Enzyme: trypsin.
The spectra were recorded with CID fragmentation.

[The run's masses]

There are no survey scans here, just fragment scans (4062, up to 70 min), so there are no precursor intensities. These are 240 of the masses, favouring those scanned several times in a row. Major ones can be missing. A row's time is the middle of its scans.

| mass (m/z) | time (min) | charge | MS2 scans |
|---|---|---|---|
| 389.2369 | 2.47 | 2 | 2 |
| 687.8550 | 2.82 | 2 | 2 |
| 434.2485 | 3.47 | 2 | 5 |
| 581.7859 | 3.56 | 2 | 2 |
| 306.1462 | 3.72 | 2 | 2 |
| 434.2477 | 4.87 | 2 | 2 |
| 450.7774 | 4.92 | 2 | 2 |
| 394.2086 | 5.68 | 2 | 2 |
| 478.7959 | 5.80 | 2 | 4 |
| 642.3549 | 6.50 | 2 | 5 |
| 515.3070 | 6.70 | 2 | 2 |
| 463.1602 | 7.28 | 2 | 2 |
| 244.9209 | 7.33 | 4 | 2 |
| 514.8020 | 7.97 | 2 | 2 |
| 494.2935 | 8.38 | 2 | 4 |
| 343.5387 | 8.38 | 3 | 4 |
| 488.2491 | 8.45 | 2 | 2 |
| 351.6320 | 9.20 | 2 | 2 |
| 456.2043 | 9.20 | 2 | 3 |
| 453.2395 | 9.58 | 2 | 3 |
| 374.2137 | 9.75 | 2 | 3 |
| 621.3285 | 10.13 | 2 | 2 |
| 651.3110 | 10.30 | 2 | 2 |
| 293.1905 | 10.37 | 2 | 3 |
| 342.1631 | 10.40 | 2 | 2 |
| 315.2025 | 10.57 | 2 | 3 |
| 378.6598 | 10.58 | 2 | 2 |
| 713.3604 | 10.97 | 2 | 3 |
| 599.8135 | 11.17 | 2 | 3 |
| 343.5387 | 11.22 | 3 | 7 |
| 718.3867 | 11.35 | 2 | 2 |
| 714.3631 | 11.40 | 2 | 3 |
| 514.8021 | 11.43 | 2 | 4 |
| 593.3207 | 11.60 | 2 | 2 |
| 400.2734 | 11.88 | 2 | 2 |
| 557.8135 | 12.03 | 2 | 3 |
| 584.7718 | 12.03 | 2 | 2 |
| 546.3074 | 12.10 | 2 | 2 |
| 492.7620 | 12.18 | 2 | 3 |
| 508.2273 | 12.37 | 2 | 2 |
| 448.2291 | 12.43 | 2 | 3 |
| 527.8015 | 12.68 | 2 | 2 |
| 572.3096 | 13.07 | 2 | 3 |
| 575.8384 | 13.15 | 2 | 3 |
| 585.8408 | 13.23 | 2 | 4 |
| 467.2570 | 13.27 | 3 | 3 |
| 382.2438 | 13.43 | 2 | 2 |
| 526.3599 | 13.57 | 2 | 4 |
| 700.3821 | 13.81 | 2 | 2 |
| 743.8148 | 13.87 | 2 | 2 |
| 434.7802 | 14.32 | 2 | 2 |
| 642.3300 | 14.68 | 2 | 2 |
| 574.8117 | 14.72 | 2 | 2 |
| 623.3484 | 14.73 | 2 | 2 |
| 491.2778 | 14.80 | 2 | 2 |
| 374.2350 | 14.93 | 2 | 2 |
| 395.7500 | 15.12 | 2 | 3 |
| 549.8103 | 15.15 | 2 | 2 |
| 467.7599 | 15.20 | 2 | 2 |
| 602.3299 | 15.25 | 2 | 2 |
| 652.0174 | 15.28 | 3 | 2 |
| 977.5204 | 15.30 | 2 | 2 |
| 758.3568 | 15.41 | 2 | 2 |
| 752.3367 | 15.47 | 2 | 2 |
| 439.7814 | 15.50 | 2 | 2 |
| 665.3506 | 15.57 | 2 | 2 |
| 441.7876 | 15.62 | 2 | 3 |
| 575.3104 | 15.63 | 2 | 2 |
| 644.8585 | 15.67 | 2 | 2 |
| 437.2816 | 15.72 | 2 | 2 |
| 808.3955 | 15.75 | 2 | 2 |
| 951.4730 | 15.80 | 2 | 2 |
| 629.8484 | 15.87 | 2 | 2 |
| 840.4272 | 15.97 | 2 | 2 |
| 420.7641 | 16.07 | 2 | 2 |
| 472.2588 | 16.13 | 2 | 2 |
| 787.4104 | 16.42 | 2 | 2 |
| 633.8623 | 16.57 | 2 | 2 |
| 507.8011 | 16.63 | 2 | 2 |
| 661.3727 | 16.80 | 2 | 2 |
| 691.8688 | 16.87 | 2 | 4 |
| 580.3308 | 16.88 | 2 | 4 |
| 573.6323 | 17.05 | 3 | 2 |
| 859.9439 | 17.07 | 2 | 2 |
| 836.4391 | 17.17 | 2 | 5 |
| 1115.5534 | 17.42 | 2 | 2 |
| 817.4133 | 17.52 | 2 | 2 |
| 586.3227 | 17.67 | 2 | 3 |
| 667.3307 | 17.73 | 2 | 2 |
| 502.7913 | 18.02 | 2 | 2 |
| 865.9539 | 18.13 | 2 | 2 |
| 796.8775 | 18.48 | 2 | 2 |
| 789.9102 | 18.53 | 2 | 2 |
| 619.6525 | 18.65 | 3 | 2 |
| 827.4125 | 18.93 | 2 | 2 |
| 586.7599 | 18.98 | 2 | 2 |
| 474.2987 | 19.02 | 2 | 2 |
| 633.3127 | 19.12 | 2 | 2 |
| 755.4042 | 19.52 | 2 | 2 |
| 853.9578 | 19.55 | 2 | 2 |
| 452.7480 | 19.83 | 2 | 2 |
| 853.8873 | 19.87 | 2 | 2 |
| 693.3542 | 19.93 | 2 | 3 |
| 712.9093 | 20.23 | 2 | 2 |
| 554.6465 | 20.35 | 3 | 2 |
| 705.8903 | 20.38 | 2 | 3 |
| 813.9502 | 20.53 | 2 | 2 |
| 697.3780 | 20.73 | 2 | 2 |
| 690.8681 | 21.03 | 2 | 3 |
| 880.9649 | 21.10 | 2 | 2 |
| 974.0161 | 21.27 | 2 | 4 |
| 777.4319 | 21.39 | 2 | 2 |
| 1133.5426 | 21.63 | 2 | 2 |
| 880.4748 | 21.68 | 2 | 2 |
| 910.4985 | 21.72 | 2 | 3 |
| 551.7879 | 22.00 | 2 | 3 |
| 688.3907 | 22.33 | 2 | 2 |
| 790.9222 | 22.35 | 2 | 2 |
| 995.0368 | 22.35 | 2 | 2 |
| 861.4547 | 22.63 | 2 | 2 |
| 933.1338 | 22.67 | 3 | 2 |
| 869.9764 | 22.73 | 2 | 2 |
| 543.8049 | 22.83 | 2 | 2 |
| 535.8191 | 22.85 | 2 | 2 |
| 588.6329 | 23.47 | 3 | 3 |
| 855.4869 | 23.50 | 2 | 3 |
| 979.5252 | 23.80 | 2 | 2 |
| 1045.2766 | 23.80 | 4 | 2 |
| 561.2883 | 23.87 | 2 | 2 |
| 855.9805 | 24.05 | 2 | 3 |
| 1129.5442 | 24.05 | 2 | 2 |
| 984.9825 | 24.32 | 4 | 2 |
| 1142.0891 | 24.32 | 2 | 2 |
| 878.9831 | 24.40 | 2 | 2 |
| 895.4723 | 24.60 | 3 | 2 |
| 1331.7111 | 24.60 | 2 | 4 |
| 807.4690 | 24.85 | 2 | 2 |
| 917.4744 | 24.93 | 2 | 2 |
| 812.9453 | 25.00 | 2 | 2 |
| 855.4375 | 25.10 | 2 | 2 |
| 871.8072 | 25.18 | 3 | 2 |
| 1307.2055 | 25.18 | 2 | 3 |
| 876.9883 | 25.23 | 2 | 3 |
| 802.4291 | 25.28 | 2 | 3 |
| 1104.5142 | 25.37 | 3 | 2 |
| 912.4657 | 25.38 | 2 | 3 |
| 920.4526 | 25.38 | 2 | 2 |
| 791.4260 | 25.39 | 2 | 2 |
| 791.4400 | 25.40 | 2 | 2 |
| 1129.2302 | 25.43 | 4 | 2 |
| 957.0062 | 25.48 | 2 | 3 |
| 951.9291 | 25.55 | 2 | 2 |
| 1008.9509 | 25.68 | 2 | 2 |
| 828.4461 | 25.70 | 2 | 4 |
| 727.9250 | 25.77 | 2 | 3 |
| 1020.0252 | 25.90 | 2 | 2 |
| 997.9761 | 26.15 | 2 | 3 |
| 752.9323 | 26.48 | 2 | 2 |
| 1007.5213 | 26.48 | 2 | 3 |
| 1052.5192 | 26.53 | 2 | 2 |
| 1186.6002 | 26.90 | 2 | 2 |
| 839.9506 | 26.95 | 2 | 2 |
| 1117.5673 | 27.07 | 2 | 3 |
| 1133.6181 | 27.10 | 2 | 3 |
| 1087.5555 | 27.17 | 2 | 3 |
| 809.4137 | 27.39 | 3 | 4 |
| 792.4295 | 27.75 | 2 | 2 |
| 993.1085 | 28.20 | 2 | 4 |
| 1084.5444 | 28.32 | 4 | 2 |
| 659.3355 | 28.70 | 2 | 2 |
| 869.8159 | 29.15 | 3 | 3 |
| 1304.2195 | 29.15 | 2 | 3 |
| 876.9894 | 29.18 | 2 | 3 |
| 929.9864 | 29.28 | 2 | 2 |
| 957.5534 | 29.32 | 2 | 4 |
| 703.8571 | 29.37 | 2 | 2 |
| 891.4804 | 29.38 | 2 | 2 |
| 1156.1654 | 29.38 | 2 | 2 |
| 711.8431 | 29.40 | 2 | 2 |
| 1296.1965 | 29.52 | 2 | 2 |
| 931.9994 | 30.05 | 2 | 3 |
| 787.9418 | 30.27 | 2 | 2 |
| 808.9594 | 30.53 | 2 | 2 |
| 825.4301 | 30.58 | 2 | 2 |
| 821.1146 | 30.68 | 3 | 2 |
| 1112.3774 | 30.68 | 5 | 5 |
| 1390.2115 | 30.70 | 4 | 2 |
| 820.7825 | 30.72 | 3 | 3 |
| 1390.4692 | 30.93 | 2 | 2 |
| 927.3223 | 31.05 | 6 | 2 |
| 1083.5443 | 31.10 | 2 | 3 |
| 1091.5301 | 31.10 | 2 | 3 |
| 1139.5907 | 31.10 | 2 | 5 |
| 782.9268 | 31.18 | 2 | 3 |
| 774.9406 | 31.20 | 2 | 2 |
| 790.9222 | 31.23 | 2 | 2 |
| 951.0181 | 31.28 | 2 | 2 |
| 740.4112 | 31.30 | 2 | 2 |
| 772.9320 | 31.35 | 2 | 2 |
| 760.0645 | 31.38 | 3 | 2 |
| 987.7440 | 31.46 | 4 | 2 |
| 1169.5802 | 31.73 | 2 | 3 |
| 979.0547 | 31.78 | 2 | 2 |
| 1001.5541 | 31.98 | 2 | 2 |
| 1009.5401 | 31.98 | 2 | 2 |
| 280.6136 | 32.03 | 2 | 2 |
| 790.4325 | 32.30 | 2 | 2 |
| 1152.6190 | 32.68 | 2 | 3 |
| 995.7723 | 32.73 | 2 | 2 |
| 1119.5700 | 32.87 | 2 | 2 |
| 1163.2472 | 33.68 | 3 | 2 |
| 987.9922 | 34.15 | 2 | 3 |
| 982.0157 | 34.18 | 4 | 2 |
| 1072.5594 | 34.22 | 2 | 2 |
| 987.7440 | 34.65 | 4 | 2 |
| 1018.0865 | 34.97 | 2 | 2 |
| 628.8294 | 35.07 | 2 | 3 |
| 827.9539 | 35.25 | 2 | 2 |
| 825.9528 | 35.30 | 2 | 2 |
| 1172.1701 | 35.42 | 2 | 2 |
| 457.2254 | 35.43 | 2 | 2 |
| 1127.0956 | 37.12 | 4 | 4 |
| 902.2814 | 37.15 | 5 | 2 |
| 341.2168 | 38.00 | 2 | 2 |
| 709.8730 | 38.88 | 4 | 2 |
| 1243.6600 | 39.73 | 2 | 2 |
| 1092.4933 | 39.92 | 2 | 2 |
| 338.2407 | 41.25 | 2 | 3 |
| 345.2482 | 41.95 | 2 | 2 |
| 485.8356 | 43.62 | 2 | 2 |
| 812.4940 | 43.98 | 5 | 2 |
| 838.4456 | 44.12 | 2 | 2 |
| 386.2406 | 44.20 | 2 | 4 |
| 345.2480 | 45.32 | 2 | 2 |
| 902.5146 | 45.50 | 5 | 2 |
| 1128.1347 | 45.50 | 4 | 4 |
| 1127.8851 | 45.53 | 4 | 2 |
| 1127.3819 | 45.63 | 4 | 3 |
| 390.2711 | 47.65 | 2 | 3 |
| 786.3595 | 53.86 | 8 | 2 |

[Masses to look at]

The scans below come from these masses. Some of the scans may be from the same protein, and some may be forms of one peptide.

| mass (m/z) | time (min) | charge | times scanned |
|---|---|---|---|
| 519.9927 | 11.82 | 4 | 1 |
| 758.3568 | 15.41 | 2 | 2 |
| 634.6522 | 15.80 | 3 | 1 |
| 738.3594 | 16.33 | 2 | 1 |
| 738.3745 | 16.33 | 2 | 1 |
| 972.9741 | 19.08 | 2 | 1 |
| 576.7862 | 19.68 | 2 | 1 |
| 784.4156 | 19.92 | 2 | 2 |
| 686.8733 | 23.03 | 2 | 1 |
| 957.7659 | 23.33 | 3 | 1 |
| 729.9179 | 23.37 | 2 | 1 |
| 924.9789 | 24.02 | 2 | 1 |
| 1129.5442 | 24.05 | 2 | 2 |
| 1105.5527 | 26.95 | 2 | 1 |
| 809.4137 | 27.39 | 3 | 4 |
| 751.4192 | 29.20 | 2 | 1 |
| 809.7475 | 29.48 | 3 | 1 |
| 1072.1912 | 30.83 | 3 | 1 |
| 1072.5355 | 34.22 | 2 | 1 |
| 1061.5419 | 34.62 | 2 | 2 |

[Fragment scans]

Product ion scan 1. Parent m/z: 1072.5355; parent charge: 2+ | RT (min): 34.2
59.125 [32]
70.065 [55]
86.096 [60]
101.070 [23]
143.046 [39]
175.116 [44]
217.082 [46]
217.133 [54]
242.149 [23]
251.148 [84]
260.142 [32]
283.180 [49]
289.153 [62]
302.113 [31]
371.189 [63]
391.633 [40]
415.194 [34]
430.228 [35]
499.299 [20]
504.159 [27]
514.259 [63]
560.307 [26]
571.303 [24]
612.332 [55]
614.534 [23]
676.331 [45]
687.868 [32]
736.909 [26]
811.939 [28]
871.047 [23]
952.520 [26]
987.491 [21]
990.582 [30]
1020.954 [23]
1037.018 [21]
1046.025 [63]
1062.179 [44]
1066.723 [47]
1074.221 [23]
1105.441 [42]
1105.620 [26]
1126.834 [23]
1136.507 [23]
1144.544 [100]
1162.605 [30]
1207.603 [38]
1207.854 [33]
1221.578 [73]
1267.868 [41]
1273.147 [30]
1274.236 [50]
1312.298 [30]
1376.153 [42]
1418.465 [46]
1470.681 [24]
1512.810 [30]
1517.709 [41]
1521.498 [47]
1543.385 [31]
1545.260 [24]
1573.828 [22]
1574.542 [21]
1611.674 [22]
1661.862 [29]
Candidate: DWLVIPDAAAAYIYEAVNK, carrying a sodium ion in place of a proton (+21.982 Da) at an undetermined site (0.35)
Fragment assignments: y5 = 560.307; y10^2 = 571.303; y14 = 1517.709; b2 +DW = 302.113; b3 +L = 415.194; b4 +V = 514.259; imm(P) = 70.065; imm(L/I) = 86.096

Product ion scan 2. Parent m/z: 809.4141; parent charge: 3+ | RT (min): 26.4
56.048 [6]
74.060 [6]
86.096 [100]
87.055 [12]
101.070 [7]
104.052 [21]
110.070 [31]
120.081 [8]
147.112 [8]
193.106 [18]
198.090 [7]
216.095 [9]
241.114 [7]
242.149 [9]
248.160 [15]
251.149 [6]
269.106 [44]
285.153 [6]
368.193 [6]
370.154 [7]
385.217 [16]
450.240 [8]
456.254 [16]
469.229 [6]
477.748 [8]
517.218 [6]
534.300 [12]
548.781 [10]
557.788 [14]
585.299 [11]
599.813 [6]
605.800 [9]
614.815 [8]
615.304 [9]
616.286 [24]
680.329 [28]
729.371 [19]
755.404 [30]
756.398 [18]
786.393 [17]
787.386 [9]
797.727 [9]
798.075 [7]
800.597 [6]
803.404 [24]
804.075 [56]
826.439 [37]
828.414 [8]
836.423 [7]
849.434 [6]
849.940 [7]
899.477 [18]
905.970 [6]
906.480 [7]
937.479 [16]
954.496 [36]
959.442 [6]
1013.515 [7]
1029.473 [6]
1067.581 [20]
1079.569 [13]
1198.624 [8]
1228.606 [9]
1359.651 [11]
Candidate: HMTFVIGINTNMIQAGLEAHTK (0.99)
Fragment assignments: y1 +K = 147.112; y1^2 = 74.060; y2 +T = 248.160; y3 +H = 385.217; y4 +A = 456.254; y5 +E = 585.299; y7 +GL = 755.404; y8 +A = 826.439; y9 +Q = 954.496; y9^2 = 477.748; y10 +I = 1067.581; y10^2 = 534.300; y11 +M = 1198.624; y11^2 = 599.813; y16^2 = 849.434; y17^2 +I = 905.970; y20^2 +TFV = 1079.569; b2 +HM = 269.106; b3 +T = 370.154; b4 +F = 517.218; b5 +V = 616.286; b6 +I = 729.371; b7 +G = 786.393; b8 +I = 899.477; b8^2 = 450.240; b9 +N = 1013.515; b10^2 +T = 557.788; b11 +N = 1228.606; b11^2 = 614.815; b12 +M = 1359.651; b12^2 = 680.329; b15^2 +IQA = 836.423; y3-NH3 = 368.193; y9-NH3 = 937.479; b10-H2O^2 = 548.781; b11-H2O^2 = 605.800; a2 = 241.114; precursor-H2O^3 = 803.404; int. NT = 216.095; int. IQ = 242.149; int. GIN = 285.153; imm(L/I) = 86.096; imm(N) = 87.055; imm(Q) = 101.070; imm(M) = 104.052; imm(H) = 110.070; imm(F) = 120.081; y16^2 isotope = 849.940

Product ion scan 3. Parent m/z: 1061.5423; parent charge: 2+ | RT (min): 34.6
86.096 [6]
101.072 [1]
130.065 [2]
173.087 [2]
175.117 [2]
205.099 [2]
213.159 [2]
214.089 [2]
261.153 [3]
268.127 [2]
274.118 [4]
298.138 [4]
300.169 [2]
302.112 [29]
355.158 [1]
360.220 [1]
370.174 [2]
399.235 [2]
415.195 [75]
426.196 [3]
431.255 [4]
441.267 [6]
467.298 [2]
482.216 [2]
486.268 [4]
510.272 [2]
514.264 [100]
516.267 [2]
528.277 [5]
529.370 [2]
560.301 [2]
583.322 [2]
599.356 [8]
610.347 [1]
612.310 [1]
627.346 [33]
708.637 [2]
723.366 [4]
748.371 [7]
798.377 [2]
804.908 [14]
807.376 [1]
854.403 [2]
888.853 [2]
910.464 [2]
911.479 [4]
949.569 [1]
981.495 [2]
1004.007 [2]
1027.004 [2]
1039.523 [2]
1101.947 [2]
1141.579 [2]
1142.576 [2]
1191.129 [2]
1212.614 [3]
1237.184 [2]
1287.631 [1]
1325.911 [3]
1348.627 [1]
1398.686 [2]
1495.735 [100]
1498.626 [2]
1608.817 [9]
Candidate: DWLVIPDAAAAYIYEAVNK (0.99)
Fragment assignments: y2 +NK = 261.153; y3 +V = 360.220; y4 +A = 431.255; y5 +E = 560.301; y6 +Y = 723.366; y10 = 1141.579; y11 +A = 1212.614; y13 +DA = 1398.686; y14 +P = 1495.735; y14^2 = 748.371; y15 +I = 1608.817; y15^2 = 804.908; b2 +DW = 302.112; b3 +L = 415.195; b4 +V = 514.264; b5 +I = 627.346; b8 +PDA = 910.464; b9 +A = 981.495; a2 = 274.118; a4 = 486.268; a5 = 599.356; int. LV = 213.159; int. WL = 300.169; int. PDAA = 355.158; int. WLV = 399.235; int. PDAAA = 426.196; imm(L/I) = 86.096; y10 isotope = 1142.576

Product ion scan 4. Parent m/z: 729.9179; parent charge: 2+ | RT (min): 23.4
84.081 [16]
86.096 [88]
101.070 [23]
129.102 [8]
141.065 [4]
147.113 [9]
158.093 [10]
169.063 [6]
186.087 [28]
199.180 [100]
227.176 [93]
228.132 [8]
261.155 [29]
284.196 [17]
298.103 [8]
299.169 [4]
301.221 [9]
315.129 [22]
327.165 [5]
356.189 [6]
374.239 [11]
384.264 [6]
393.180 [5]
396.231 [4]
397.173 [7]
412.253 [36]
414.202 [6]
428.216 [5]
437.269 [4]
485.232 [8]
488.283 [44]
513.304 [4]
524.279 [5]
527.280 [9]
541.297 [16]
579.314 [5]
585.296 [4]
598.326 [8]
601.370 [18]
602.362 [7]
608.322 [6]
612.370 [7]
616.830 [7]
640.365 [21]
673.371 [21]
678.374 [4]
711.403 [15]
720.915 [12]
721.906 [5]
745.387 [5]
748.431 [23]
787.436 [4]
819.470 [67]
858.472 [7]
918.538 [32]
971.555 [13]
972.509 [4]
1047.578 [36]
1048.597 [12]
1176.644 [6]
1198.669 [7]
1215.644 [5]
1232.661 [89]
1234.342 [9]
Candidate: ILGQEVAFININK (0.99)
Fragment assignments: y1 +K = 147.113; y2 +N = 261.155; y3 +I = 374.239; y4 +N = 488.283; y5 +I = 601.370; y6 +F = 748.431; y7 +A = 819.470; y8 +V = 918.538; y9 +E = 1047.578; y11 +GQ = 1232.661; y11^2 = 616.830; y12^2 +L = 673.371; b2 +IL = 227.176; b3 +G = 284.196; b4 +Q = 412.253; b5 +E = 541.297; b6 +V = 640.365; b7 +A = 711.403; b8 +F = 858.472; b9 +I = 971.555; y1-H2O = 129.102; y10-H2O^2 = 579.314; y11-NH3 = 1215.644; y11-NH3^2 = 608.322; a2 = 199.180; a5 = 513.304; a6 = 612.370; precursor-H2O^2 = 720.915; int. GQ-CO = 158.093; int. GQ = 186.087; int. IN = 228.132; int. LGQ = 299.169; int. GQE = 315.129; int. LGQE = 428.216; imm(K-NH3) = 84.081; imm(L/I) = 86.096; imm(Q) = 101.070

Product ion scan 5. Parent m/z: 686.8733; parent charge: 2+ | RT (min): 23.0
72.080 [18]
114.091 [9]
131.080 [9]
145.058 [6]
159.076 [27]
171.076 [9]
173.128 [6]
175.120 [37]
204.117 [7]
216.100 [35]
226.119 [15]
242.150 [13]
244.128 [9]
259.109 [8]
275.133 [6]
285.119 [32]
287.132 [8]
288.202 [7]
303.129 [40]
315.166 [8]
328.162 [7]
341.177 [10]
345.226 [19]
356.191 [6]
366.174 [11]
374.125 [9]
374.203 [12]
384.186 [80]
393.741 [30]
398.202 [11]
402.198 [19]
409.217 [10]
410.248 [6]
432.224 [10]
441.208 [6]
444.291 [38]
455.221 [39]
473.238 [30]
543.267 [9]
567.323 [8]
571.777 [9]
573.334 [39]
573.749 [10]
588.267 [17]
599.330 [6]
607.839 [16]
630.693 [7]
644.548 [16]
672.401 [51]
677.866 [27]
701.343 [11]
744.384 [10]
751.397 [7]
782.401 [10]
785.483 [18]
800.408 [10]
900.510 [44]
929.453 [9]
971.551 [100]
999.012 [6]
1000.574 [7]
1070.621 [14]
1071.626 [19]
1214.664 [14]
Candidate: SAGSVADLVEVGIR (0.99)
Fragment assignments: y1 +R = 175.120; y2 +I = 288.202; y3 +G = 345.226; y4 +V = 444.291; y5 +E = 573.334; y6 +V = 672.401; y7 +L = 785.483; y8 +D = 900.510; y9 +A = 971.551; y10 +V = 1070.621; y12 +GS = 1214.664; y12^2 = 607.839; b2 +SA = 159.076; b3 +G = 216.100; b4 +S = 303.129; b5 +V = 402.198; b6 +A = 473.238; b7 +D = 588.267; b8 +L = 701.343; b9 +V = 800.408; b10 +E = 929.453; y12-NH3^2 = 599.330; b4-H2O = 285.119; b5-H2O = 384.186; b6-H2O = 455.221; b9-H2O = 782.401; a2 = 131.080; a4 = 275.133; a5 = 374.203; precursor-H2O^2 = 677.866; int. GSV-H2O = 226.119; int. GSV = 244.128; int. AGSV = 315.166; imm(V) = 72.080

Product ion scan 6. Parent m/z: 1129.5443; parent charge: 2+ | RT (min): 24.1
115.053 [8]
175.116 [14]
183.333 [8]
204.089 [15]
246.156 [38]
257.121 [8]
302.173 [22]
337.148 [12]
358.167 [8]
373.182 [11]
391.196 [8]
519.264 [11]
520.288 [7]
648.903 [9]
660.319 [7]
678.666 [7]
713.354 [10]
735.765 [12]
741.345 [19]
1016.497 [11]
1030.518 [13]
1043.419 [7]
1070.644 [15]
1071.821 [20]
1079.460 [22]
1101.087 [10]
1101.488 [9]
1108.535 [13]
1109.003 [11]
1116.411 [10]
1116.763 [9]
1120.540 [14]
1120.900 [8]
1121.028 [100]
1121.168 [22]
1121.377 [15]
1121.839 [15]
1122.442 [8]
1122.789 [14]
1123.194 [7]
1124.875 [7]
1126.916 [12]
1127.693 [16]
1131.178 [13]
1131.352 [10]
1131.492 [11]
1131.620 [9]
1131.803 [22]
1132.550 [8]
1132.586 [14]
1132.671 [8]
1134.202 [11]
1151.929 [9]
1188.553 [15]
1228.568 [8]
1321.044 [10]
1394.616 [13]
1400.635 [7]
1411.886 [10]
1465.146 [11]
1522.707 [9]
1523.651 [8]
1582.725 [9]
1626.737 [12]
Candidate: QVYQISPFNEPTGVAVMEAR plus a sodium ion in place of a proton (+21.982 Da), site not determined (0.35)
Fragment assignments: y1 +R = 175.116; y2 +A = 246.156; y10 = 1030.518; y15 = 1626.737; b3 +QVY = 391.196; b4 +Q = 519.264; b10 = 1228.568; b14 = 1582.725; y3-NH3 = 358.167; y14-NH3 = 1522.707; b3-H2O = 373.182; precursor-H2O^2 = 1120.540; precursor-NH3^2 = 1121.028

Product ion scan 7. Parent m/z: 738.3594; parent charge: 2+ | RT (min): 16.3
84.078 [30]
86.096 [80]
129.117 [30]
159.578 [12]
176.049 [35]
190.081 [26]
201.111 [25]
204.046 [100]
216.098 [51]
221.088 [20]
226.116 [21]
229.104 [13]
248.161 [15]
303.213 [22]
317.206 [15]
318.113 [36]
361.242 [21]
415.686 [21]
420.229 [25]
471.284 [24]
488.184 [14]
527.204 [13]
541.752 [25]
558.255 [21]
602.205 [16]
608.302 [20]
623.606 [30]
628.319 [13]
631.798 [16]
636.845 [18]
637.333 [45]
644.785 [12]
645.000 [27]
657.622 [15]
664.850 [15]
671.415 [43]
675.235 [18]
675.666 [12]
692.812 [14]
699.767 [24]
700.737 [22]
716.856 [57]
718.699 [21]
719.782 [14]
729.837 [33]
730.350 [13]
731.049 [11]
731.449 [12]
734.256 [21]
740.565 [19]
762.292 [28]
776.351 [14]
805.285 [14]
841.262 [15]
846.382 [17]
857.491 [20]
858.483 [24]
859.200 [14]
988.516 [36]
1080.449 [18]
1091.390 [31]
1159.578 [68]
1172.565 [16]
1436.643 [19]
Candidate: [Carbamyl]-C[Carbamidomethyl]IGNMGEPASLKR (0.90)
Fragment assignments: y2 +KR = 303.213; y6 = 671.415; y8 +GE = 857.491; y9 +M = 988.516; y11 +GN = 1159.578; y12^2 +I = 636.845; b1 +[Carbamyl]-C[Carbamidomethyl] = 204.046; b4 +IGN = 488.184; b7 +MGE = 805.285; y8-H2O^2 = 420.229; y12-NH3^2 = 628.319; b5-NH3 = 602.205; a1 = 176.049; precursor-NH3^2 = 729.837; imm(L/I) = 86.096

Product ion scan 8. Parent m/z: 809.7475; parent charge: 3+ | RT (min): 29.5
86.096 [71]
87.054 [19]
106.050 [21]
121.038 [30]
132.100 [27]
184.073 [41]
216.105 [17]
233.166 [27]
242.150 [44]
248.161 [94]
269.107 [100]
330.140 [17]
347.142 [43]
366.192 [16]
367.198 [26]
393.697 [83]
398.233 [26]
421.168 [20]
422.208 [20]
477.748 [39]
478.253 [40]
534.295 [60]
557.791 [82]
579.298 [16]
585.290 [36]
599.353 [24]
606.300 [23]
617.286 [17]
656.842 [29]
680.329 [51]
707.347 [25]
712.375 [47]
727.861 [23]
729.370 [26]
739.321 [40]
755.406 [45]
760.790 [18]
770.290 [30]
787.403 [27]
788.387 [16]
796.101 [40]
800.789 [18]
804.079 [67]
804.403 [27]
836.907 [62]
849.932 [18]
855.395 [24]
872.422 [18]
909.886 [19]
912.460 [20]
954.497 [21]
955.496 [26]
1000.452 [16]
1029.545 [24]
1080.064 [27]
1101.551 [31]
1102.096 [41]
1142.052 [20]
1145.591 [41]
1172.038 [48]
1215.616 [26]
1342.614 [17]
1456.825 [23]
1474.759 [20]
Candidate: HMTFVIGINTNMIQAGLEAHTK as its M+1 isotope (0.60); or HMTFVIGINTN[Deamidated]MIQAGLEAHTK (0.10); or HMTFVIGIN[Deamidated]TNMIQAGLEAHTK (0.05); or HMTFVIGINTNMIQ[Deamidated]AGLEAHTK (0.05)
Fragment assignments (top candidate): y2 +TK = 248.161; y5 +EAH = 585.290; y7 +GL = 755.406; y9 +QA = 954.497; y9^2 = 477.748; y10^2 +I = 534.295; y12^2 +NM = 656.842; y13^2 +T = 707.347; y18^2 = 955.496; b2 +HM = 269.107; b6 = 729.370; b7^2 +G = 393.697; b10^2 +INT = 557.791; b12^2 +NM = 680.329; b11-NH3^2 = 606.300; b12-NH3 = 1342.614; b13-H2O^2 = 727.861; b17-H2O^2 = 912.460; int. IQ = 242.150; int. NTN = 330.140; imm(L/I) = 86.096; imm(N) = 87.054; y9^2 isotope = 478.253

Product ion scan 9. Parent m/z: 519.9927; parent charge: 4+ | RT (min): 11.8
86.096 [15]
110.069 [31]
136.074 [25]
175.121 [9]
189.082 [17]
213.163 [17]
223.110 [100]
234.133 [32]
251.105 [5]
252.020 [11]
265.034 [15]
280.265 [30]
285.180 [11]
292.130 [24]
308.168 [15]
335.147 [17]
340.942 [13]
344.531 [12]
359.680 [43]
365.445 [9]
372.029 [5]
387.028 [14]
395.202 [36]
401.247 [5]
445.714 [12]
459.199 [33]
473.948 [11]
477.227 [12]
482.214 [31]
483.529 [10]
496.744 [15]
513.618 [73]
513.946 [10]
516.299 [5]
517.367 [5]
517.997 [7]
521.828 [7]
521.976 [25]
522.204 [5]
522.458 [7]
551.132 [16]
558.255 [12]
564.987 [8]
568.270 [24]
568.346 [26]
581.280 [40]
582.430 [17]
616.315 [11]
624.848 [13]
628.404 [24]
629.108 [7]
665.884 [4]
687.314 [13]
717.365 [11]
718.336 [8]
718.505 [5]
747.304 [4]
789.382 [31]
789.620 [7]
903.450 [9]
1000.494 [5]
Candidate: EHHHGVGQRSYAHVFC[Carbamidomethyl]R (0.85)
Fragment assignments: y1 +R = 175.121; y2 +C[Carbamidomethyl] = 335.147; y3 +F = 482.214; y4 +V = 581.280; y5 +H = 718.336; y5^2 = 359.680; y6 +A = 789.382; y6^2 = 395.202; int. AHV = 308.168; int. SYAH = 459.199; imm(H) = 110.069; imm(Y) = 136.074

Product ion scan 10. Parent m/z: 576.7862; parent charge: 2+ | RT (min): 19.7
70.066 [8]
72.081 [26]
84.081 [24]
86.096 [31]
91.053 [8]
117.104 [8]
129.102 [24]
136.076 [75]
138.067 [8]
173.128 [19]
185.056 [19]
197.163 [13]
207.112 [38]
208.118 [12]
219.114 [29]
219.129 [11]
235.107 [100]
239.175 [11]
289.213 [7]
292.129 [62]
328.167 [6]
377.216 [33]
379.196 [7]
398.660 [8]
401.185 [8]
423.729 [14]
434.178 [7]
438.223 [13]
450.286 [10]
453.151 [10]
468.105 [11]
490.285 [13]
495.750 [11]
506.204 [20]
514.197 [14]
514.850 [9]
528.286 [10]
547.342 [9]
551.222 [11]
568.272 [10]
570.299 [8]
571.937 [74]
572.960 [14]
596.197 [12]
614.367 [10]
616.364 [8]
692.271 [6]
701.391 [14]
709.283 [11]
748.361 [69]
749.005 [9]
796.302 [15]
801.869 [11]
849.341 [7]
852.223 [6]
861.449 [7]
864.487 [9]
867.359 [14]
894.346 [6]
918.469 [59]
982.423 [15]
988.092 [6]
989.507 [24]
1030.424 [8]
Candidate: YAGIEEAMLR (0.99)
Fragment assignments: y4 = 490.285; y6 +EE = 748.361; y7 +I = 861.449; y8 +G = 918.469; y9 +A = 989.507; b2 +YA = 235.107; b3 +G = 292.129; a2 = 207.112; precursor-NH3^2 = 568.272; imm(L/I) = 86.096; imm(Y) = 136.076

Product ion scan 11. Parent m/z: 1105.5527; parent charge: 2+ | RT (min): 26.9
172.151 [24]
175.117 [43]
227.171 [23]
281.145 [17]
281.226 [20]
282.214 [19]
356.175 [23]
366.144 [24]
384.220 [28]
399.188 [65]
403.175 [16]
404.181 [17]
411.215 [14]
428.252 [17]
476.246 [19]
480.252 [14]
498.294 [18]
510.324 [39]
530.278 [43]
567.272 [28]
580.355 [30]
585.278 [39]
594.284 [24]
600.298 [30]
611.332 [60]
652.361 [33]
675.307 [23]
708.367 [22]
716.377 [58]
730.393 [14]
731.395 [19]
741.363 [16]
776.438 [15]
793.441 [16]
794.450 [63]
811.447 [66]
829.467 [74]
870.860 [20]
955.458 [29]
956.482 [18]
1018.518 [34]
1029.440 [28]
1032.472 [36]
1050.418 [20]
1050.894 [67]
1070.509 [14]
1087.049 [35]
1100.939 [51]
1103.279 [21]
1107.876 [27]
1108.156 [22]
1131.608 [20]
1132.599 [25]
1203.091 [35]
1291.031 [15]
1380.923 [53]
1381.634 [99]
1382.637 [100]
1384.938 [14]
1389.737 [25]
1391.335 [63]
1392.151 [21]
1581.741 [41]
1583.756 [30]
Candidate: ILTSDVSIPDVDVDFGTNFR (0.99)
Fragment assignments: y1 +R = 175.117; y6 = 741.363; y8 +VD = 955.458; y10^2 +VD = 585.278; y12 +PD = 1381.634; y14 +SI = 1581.741; b2 +IL = 227.171; b5 +TSD = 530.278; b7 +VS = 716.377; b8 +I = 829.467; b6-H2O = 611.332; b8-H2O = 811.447; y12 isotope = 1382.637

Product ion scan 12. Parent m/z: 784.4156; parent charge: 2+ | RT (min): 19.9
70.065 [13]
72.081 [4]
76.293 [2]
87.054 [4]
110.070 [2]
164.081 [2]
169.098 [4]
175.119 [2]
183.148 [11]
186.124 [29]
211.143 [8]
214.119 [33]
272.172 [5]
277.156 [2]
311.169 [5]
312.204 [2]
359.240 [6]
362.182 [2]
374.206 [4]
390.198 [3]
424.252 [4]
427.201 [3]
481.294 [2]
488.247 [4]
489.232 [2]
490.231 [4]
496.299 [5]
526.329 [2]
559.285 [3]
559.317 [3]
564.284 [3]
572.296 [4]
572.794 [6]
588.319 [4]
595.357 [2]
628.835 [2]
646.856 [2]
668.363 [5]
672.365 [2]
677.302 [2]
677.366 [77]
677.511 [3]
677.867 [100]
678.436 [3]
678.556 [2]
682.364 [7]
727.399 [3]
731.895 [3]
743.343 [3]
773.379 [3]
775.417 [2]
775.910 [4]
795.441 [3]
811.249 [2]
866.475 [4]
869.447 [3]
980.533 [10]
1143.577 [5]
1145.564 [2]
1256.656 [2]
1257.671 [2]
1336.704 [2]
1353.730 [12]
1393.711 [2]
Candidate: NVPLYNAIGEHALR as its M+1 isotope (0.90)
Fragment assignments: y1 +R = 175.119; y3 +AL = 359.240; y4 +H = 496.299; y6 +GE = 682.364; y7 +I = 795.441; y8 +A = 866.475; y9 +N = 980.533; y10 +Y = 1143.577; y10^2 = 572.296; y11 +L = 1256.656; y11^2 = 628.835; y12 +P = 1353.730; y12^2 = 677.366; b2 +NV = 214.119; b3 +P = 311.169; b4 +L = 424.252; y12-NH3 = 1336.704; y12-H2O^2 = 668.363; a1 = 87.054; a2 = 186.124; precursor-NH3^2 = 775.417; int. PL-CO = 183.148; int. PL = 211.143; int. LY = 277.156; int. PLY = 374.206; int. PLYN = 488.247; int. PLYNA = 559.285; int. PLYNAI = 672.365; imm(P) = 70.065; imm(V) = 72.081; imm(H) = 110.070; y10^2 isotope = 572.794; y12^2 isotope = 677.867

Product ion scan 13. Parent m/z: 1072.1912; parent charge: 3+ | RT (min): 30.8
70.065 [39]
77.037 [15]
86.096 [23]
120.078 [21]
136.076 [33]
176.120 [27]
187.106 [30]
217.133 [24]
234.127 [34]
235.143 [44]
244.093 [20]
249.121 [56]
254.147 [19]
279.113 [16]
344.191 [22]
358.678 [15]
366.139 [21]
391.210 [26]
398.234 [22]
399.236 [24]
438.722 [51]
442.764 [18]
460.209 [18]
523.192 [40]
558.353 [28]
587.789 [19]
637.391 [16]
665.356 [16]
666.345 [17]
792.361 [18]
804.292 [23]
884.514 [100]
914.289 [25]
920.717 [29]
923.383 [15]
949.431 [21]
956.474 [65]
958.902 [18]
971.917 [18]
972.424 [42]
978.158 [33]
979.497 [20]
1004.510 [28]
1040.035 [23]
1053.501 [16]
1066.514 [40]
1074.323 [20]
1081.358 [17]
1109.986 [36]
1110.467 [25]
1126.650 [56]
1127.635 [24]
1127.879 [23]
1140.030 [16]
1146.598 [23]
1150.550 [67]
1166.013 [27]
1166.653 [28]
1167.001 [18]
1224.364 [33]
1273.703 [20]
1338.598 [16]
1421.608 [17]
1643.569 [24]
Candidate: GVDKDLFVHYMFMDNEFELPTGAGLQLK (0.60)
Fragment assignments: y5 = 558.353; y9 = 884.514; y9^2 = 442.764; y11 +EL = 1126.650; y12 +F = 1273.703; b10^2 = 587.789; b13^2 +MFM = 792.361; b19^2 = 1166.013; b5-H2O^2 = 249.121; precursor-NH3^3 = 1066.514; imm(P) = 70.065; imm(L/I) = 86.096; imm(F) = 120.078; imm(Y) = 136.076

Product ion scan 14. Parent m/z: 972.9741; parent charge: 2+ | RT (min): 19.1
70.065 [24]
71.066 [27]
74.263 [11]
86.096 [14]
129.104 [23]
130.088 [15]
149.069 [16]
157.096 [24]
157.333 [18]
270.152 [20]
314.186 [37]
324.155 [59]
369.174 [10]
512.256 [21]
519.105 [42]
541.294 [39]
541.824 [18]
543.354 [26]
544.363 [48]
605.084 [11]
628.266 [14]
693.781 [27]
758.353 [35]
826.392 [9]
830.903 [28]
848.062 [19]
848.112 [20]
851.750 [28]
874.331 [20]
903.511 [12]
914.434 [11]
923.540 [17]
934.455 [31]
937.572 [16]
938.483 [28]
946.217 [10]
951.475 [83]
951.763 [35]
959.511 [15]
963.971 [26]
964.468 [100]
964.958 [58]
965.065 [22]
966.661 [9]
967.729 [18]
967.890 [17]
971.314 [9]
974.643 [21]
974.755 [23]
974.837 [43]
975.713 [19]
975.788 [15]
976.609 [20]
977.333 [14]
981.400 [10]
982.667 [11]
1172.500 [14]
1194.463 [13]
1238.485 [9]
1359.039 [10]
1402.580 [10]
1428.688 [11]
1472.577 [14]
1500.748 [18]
Candidate: none found

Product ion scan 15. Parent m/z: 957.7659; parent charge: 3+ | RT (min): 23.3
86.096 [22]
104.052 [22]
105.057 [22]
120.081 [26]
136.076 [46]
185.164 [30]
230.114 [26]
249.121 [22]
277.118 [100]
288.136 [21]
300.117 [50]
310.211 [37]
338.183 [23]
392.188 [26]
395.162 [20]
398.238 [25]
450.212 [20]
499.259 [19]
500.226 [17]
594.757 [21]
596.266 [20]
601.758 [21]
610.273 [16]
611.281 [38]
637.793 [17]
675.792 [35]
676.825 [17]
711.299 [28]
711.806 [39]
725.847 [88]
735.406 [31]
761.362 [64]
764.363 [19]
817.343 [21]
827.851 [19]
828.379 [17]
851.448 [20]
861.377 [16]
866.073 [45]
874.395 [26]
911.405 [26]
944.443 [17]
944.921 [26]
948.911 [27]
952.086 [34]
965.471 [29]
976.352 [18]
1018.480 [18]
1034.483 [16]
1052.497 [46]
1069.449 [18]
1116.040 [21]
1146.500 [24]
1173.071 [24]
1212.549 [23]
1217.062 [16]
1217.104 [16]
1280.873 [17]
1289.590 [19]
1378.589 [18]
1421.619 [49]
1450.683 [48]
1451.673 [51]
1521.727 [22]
Candidate: FEYSN[Deamidated]GHVGNLMAPDSVSDDGLNIYR (0.70); or FEYSNGHVGN[Deamidated]LMAPDSVSDDGLNIYR (0.15)
The fragments leave the site open.
Fragment assignments (top candidate): y2 +YR = 338.183; y6 = 735.406; y8 +DD = 965.471; y9 +S = 1052.497; y13 = 1450.683; y13^2 = 725.847; y14 +A = 1521.727; y14^2 = 761.362; y19^2 = 1018.480; b2 +FE = 277.118; b11^2 = 610.273; b12^2 +M = 675.792; b13 +A = 1421.619; b13^2 = 711.299; b15^2 +PD = 817.343; y9-H2O = 1034.483; y11-NH3^2 = 611.281; y24-NH3^2 = 1289.590; b11-NH3^2 = 601.758; b18-H2O^2 = 944.921; a2 = 249.121; precursor-NH3^3 = 952.086; int. PDS = 300.117; int. GLNI = 398.238; imm(L/I) = 86.096; imm(M) = 104.052; imm(F) = 120.081; imm(Y) = 136.076; b13^2 isotope = 711.806

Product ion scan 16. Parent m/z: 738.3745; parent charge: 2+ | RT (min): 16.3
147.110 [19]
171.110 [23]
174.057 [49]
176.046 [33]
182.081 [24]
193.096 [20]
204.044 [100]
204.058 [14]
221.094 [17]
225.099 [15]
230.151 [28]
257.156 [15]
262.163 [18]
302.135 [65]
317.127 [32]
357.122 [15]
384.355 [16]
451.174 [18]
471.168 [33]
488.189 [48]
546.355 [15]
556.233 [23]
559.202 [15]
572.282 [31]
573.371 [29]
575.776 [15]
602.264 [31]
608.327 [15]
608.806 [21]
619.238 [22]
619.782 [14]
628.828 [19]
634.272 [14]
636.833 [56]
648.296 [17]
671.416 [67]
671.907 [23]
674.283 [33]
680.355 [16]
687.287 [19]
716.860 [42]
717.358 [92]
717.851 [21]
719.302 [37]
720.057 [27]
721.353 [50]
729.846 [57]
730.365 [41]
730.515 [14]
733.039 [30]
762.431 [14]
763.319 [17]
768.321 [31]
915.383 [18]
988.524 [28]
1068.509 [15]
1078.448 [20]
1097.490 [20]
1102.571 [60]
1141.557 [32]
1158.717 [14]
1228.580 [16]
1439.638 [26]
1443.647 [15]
Candidate: FLGGSHDNSISLTK (0.60)
Fragment assignments: y7 = 762.431; b9 = 915.383; b12 +ISL = 1228.580; y2-H2O = 230.151; y11-NH3 = 1141.557; b11-H2O = 1097.490

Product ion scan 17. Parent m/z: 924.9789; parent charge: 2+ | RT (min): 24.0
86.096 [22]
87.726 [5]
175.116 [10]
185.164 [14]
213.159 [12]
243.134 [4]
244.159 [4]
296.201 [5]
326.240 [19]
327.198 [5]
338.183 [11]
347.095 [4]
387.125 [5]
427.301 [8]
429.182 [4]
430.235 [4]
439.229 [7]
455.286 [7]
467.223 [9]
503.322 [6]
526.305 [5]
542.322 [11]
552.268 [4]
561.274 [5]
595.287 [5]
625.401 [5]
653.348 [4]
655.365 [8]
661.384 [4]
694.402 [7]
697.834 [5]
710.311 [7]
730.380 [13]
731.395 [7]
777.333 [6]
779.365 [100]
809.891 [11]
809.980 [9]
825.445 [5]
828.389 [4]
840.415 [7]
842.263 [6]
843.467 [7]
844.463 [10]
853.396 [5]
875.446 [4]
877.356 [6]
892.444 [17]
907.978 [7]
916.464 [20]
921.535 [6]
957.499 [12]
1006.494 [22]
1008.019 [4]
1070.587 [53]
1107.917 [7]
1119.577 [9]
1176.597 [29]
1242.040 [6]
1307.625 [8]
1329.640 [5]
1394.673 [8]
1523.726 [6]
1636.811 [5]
Candidate: LVIESMGINIPSQEYR (0.99)
Fragment assignments: y1 +R = 175.116; y2 +Y = 338.183; y3 +E = 467.223; y4 +Q = 595.287; y6 +PS = 779.365; y7 +I = 892.444; y8 +N = 1006.494; y9 +I = 1119.577; y10 +G = 1176.597; y11 +M = 1307.625; y12 +S = 1394.673; y12^2 = 697.834; y13 +E = 1523.726; y14 +I = 1636.811; b2 +LV = 213.159; b3 +I = 326.240; b4 +E = 455.286; b5 +S = 542.322; b7 +MG = 730.380; b8 +I = 843.467; b9 +N = 957.499; b10 +I = 1070.587; y14-H2O^2 = 809.891; b8-H2O = 825.445; a2 = 185.164; precursor-NH3^2 = 916.464; int. IE = 243.134; imm(L/I) = 86.096

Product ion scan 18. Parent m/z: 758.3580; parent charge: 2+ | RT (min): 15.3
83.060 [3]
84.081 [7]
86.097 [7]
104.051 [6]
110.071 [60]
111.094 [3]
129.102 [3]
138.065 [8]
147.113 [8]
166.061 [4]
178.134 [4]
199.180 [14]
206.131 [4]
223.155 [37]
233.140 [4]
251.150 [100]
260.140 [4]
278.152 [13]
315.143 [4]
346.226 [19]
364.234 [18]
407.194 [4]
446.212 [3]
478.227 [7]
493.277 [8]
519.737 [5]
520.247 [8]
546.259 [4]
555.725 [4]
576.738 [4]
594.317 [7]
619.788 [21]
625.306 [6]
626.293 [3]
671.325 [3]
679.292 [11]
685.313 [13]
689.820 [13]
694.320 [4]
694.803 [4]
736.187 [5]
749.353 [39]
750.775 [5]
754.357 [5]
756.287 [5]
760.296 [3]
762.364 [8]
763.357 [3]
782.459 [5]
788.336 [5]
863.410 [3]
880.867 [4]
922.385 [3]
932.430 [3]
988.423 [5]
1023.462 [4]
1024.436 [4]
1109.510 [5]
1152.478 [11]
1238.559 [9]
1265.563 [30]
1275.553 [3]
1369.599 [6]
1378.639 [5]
Candidate: QSLEFSAM[Oxidation]KAEMK (0.95)
Fragment assignments: y1 +K = 147.113; y2 +M = 278.152; y3 +E = 407.194; y4 +A = 478.227; y12^2 = 694.320; b7 = 763.357; b9^2 +M[Oxidation]K = 519.737; b10 +A = 1109.510; b11 +E = 1238.559; b11^2 = 619.788; b12 +M = 1369.599; b12^2 = 685.313; y1-H2O = 129.102; y2-H2O = 260.140; b10-H2O^2 = 546.259; precursor-H2O^2 = 749.353; imm(K-NH3) = 84.081; imm(L/I) = 86.097; imm(M) = 104.051

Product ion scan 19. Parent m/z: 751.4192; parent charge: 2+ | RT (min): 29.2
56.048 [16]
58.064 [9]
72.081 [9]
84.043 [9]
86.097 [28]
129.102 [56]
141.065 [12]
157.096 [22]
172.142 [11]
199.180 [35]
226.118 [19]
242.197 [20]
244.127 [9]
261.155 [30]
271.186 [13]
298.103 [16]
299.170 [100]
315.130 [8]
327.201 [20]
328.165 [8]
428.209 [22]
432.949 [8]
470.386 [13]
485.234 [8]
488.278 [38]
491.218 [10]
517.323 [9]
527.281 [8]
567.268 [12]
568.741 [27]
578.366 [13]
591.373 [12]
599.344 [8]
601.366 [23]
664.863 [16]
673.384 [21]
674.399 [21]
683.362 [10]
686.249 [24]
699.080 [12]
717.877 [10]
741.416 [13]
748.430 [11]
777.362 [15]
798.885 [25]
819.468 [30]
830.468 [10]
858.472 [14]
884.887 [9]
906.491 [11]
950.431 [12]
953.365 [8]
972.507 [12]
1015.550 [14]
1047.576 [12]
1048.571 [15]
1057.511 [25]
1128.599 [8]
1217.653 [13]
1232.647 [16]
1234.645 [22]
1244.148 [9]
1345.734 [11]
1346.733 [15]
Against scan 4, this peptide measures about 43.00 Da heavier. Shared peaks include scan 4's y2, y4, y5, y6, y7, y9, y11 and y12^2. Shifted by that mass: that scan's b3 to 327.201, b6 to 683.362.
Candidate: [Carbamyl]-ILGQEVAFININK (0.90)
Fragment assignments: y2 +NK = 261.155; y4 +NI = 488.278; y5 +I = 601.366; y6 +F = 748.430; y7 +A = 819.468; y9 +EV = 1047.576; y11 +GQ = 1232.647; y12 +L = 1345.734; y12^2 = 673.384; b1 +[Carbamyl]-I = 157.096; b3 +LG = 327.201; b6 +QEV = 683.362; b10 = 1128.599; y2-NH3 = 244.127; y12-NH3^2 = 664.863; b5-NH3 = 567.268; a1 = 129.102; int. LGQ = 299.170; int. GQE = 315.130; int. LGQE = 428.209; imm(V) = 72.081; imm(E-H2O) = 84.043; imm(L/I) = 86.097; y9 isotope = 1048.571; y12 isotope = 1346.733

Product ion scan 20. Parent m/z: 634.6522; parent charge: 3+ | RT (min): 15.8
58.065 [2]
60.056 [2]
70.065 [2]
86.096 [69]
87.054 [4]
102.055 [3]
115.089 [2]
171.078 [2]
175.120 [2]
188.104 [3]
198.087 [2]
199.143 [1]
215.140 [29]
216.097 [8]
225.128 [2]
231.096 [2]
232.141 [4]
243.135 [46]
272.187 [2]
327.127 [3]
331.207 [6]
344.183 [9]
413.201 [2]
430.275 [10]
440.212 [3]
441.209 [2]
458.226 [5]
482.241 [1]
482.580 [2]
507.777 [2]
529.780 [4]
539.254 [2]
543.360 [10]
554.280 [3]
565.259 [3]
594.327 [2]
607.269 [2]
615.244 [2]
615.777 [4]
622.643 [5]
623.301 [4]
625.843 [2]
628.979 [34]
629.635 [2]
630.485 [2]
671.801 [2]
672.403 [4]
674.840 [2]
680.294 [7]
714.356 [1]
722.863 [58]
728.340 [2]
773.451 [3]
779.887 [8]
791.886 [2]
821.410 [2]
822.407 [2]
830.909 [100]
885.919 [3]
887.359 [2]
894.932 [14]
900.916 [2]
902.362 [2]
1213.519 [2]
Candidate: IETNPC[Carbamidomethyl]REETEIVVGR (0.99)
Fragment assignments: y1 +R = 175.120; y2 +G = 232.141; y3 +V = 331.207; y4 +V = 430.275; y5 +I = 543.360; y5^2 = 272.187; y6 +E = 672.403; y7 +T = 773.451; y10^2 +REE = 594.327; y12^2 +PC[Carbamidomethyl] = 722.863; y13^2 +N = 779.887; y15^2 +ET = 894.932; b2 +IE = 243.135; b3 +T = 344.183; b4 +N = 458.226; b9^2 = 565.259; b10^2 +T = 615.777; b11^2 +E = 680.294; y12-NH3^2 = 714.356; y14-H2O^2 = 821.410; y15-H2O^2 = 885.919; b4-H2O = 440.212; b10-NH3 = 1213.519; b10-NH3^2 = 607.269; a2 = 215.140; precursor-NH3^3 = 628.979; int. TN-CO = 188.104; int. TN-H2O = 198.087; int. VV = 199.143; int. TN = 216.097; int. ET = 231.096; imm(P) = 70.065; imm(L/I) = 86.096; imm(E) = 102.055

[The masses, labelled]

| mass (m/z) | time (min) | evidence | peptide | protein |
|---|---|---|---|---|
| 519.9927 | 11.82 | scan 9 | EHHHGVGQRSYAHVFC[Carbamidomethyl]R | - |
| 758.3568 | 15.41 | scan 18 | QSLEFSAM[Oxidation]KAEMK | AKAP4 |
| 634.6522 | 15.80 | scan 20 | IETNPC[Carbamidomethyl]REETEIVVGR | - |
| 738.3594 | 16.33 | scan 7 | [Carbamyl]-C[Carbamidomethyl]IGNMGEPASLKR | - |
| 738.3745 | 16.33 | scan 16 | FLGGSHDNSISLTK (uncertain) | - |
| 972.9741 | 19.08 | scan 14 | not assigned | - |
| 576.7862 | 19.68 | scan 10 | YAGIEEAMLR | - |
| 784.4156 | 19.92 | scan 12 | NVPLYNAIGEHALR as its M+1 isotope | - |
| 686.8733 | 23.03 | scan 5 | SAGSVADLVEVGIR | - |
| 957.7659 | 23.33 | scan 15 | FEYSN[Deamidated]GHVGNLMAPDSVSDDGLNIYR (site uncertain) | - |
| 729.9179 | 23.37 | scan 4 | ILGQEVAFININK | - |
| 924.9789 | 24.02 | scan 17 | LVIESMGINIPSQEYR | - |
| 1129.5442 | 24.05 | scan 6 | QVYQISPFNEPTGVAVMEAR and a sodium ion in place of a proton (+21.982 Da), position not fixed by the fragments (only a guess) | - |
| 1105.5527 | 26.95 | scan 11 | ILTSDVSIPDVDVDFGTNFR | - |
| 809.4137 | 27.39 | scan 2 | HMTFVIGINTNMIQAGLEAHTK | - |
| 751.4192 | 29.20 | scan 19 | [Carbamyl]-ILGQEVAFININK | - |
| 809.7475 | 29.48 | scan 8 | HMTFVIGINTNMIQAGLEAHTK as its M+1 isotope (modification uncertain) | - |
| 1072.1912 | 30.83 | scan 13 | GVDKDLFVHYMFMDNEFELPTGAGLQLK (uncertain) | - |
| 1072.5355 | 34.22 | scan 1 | DWLVIPDAAAAYIYEAVNK + a sodium ion in place of a proton (+21.982 Da) (site open) (only a guess) | - |
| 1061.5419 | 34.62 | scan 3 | DWLVIPDAAAAYIYEAVNK | - |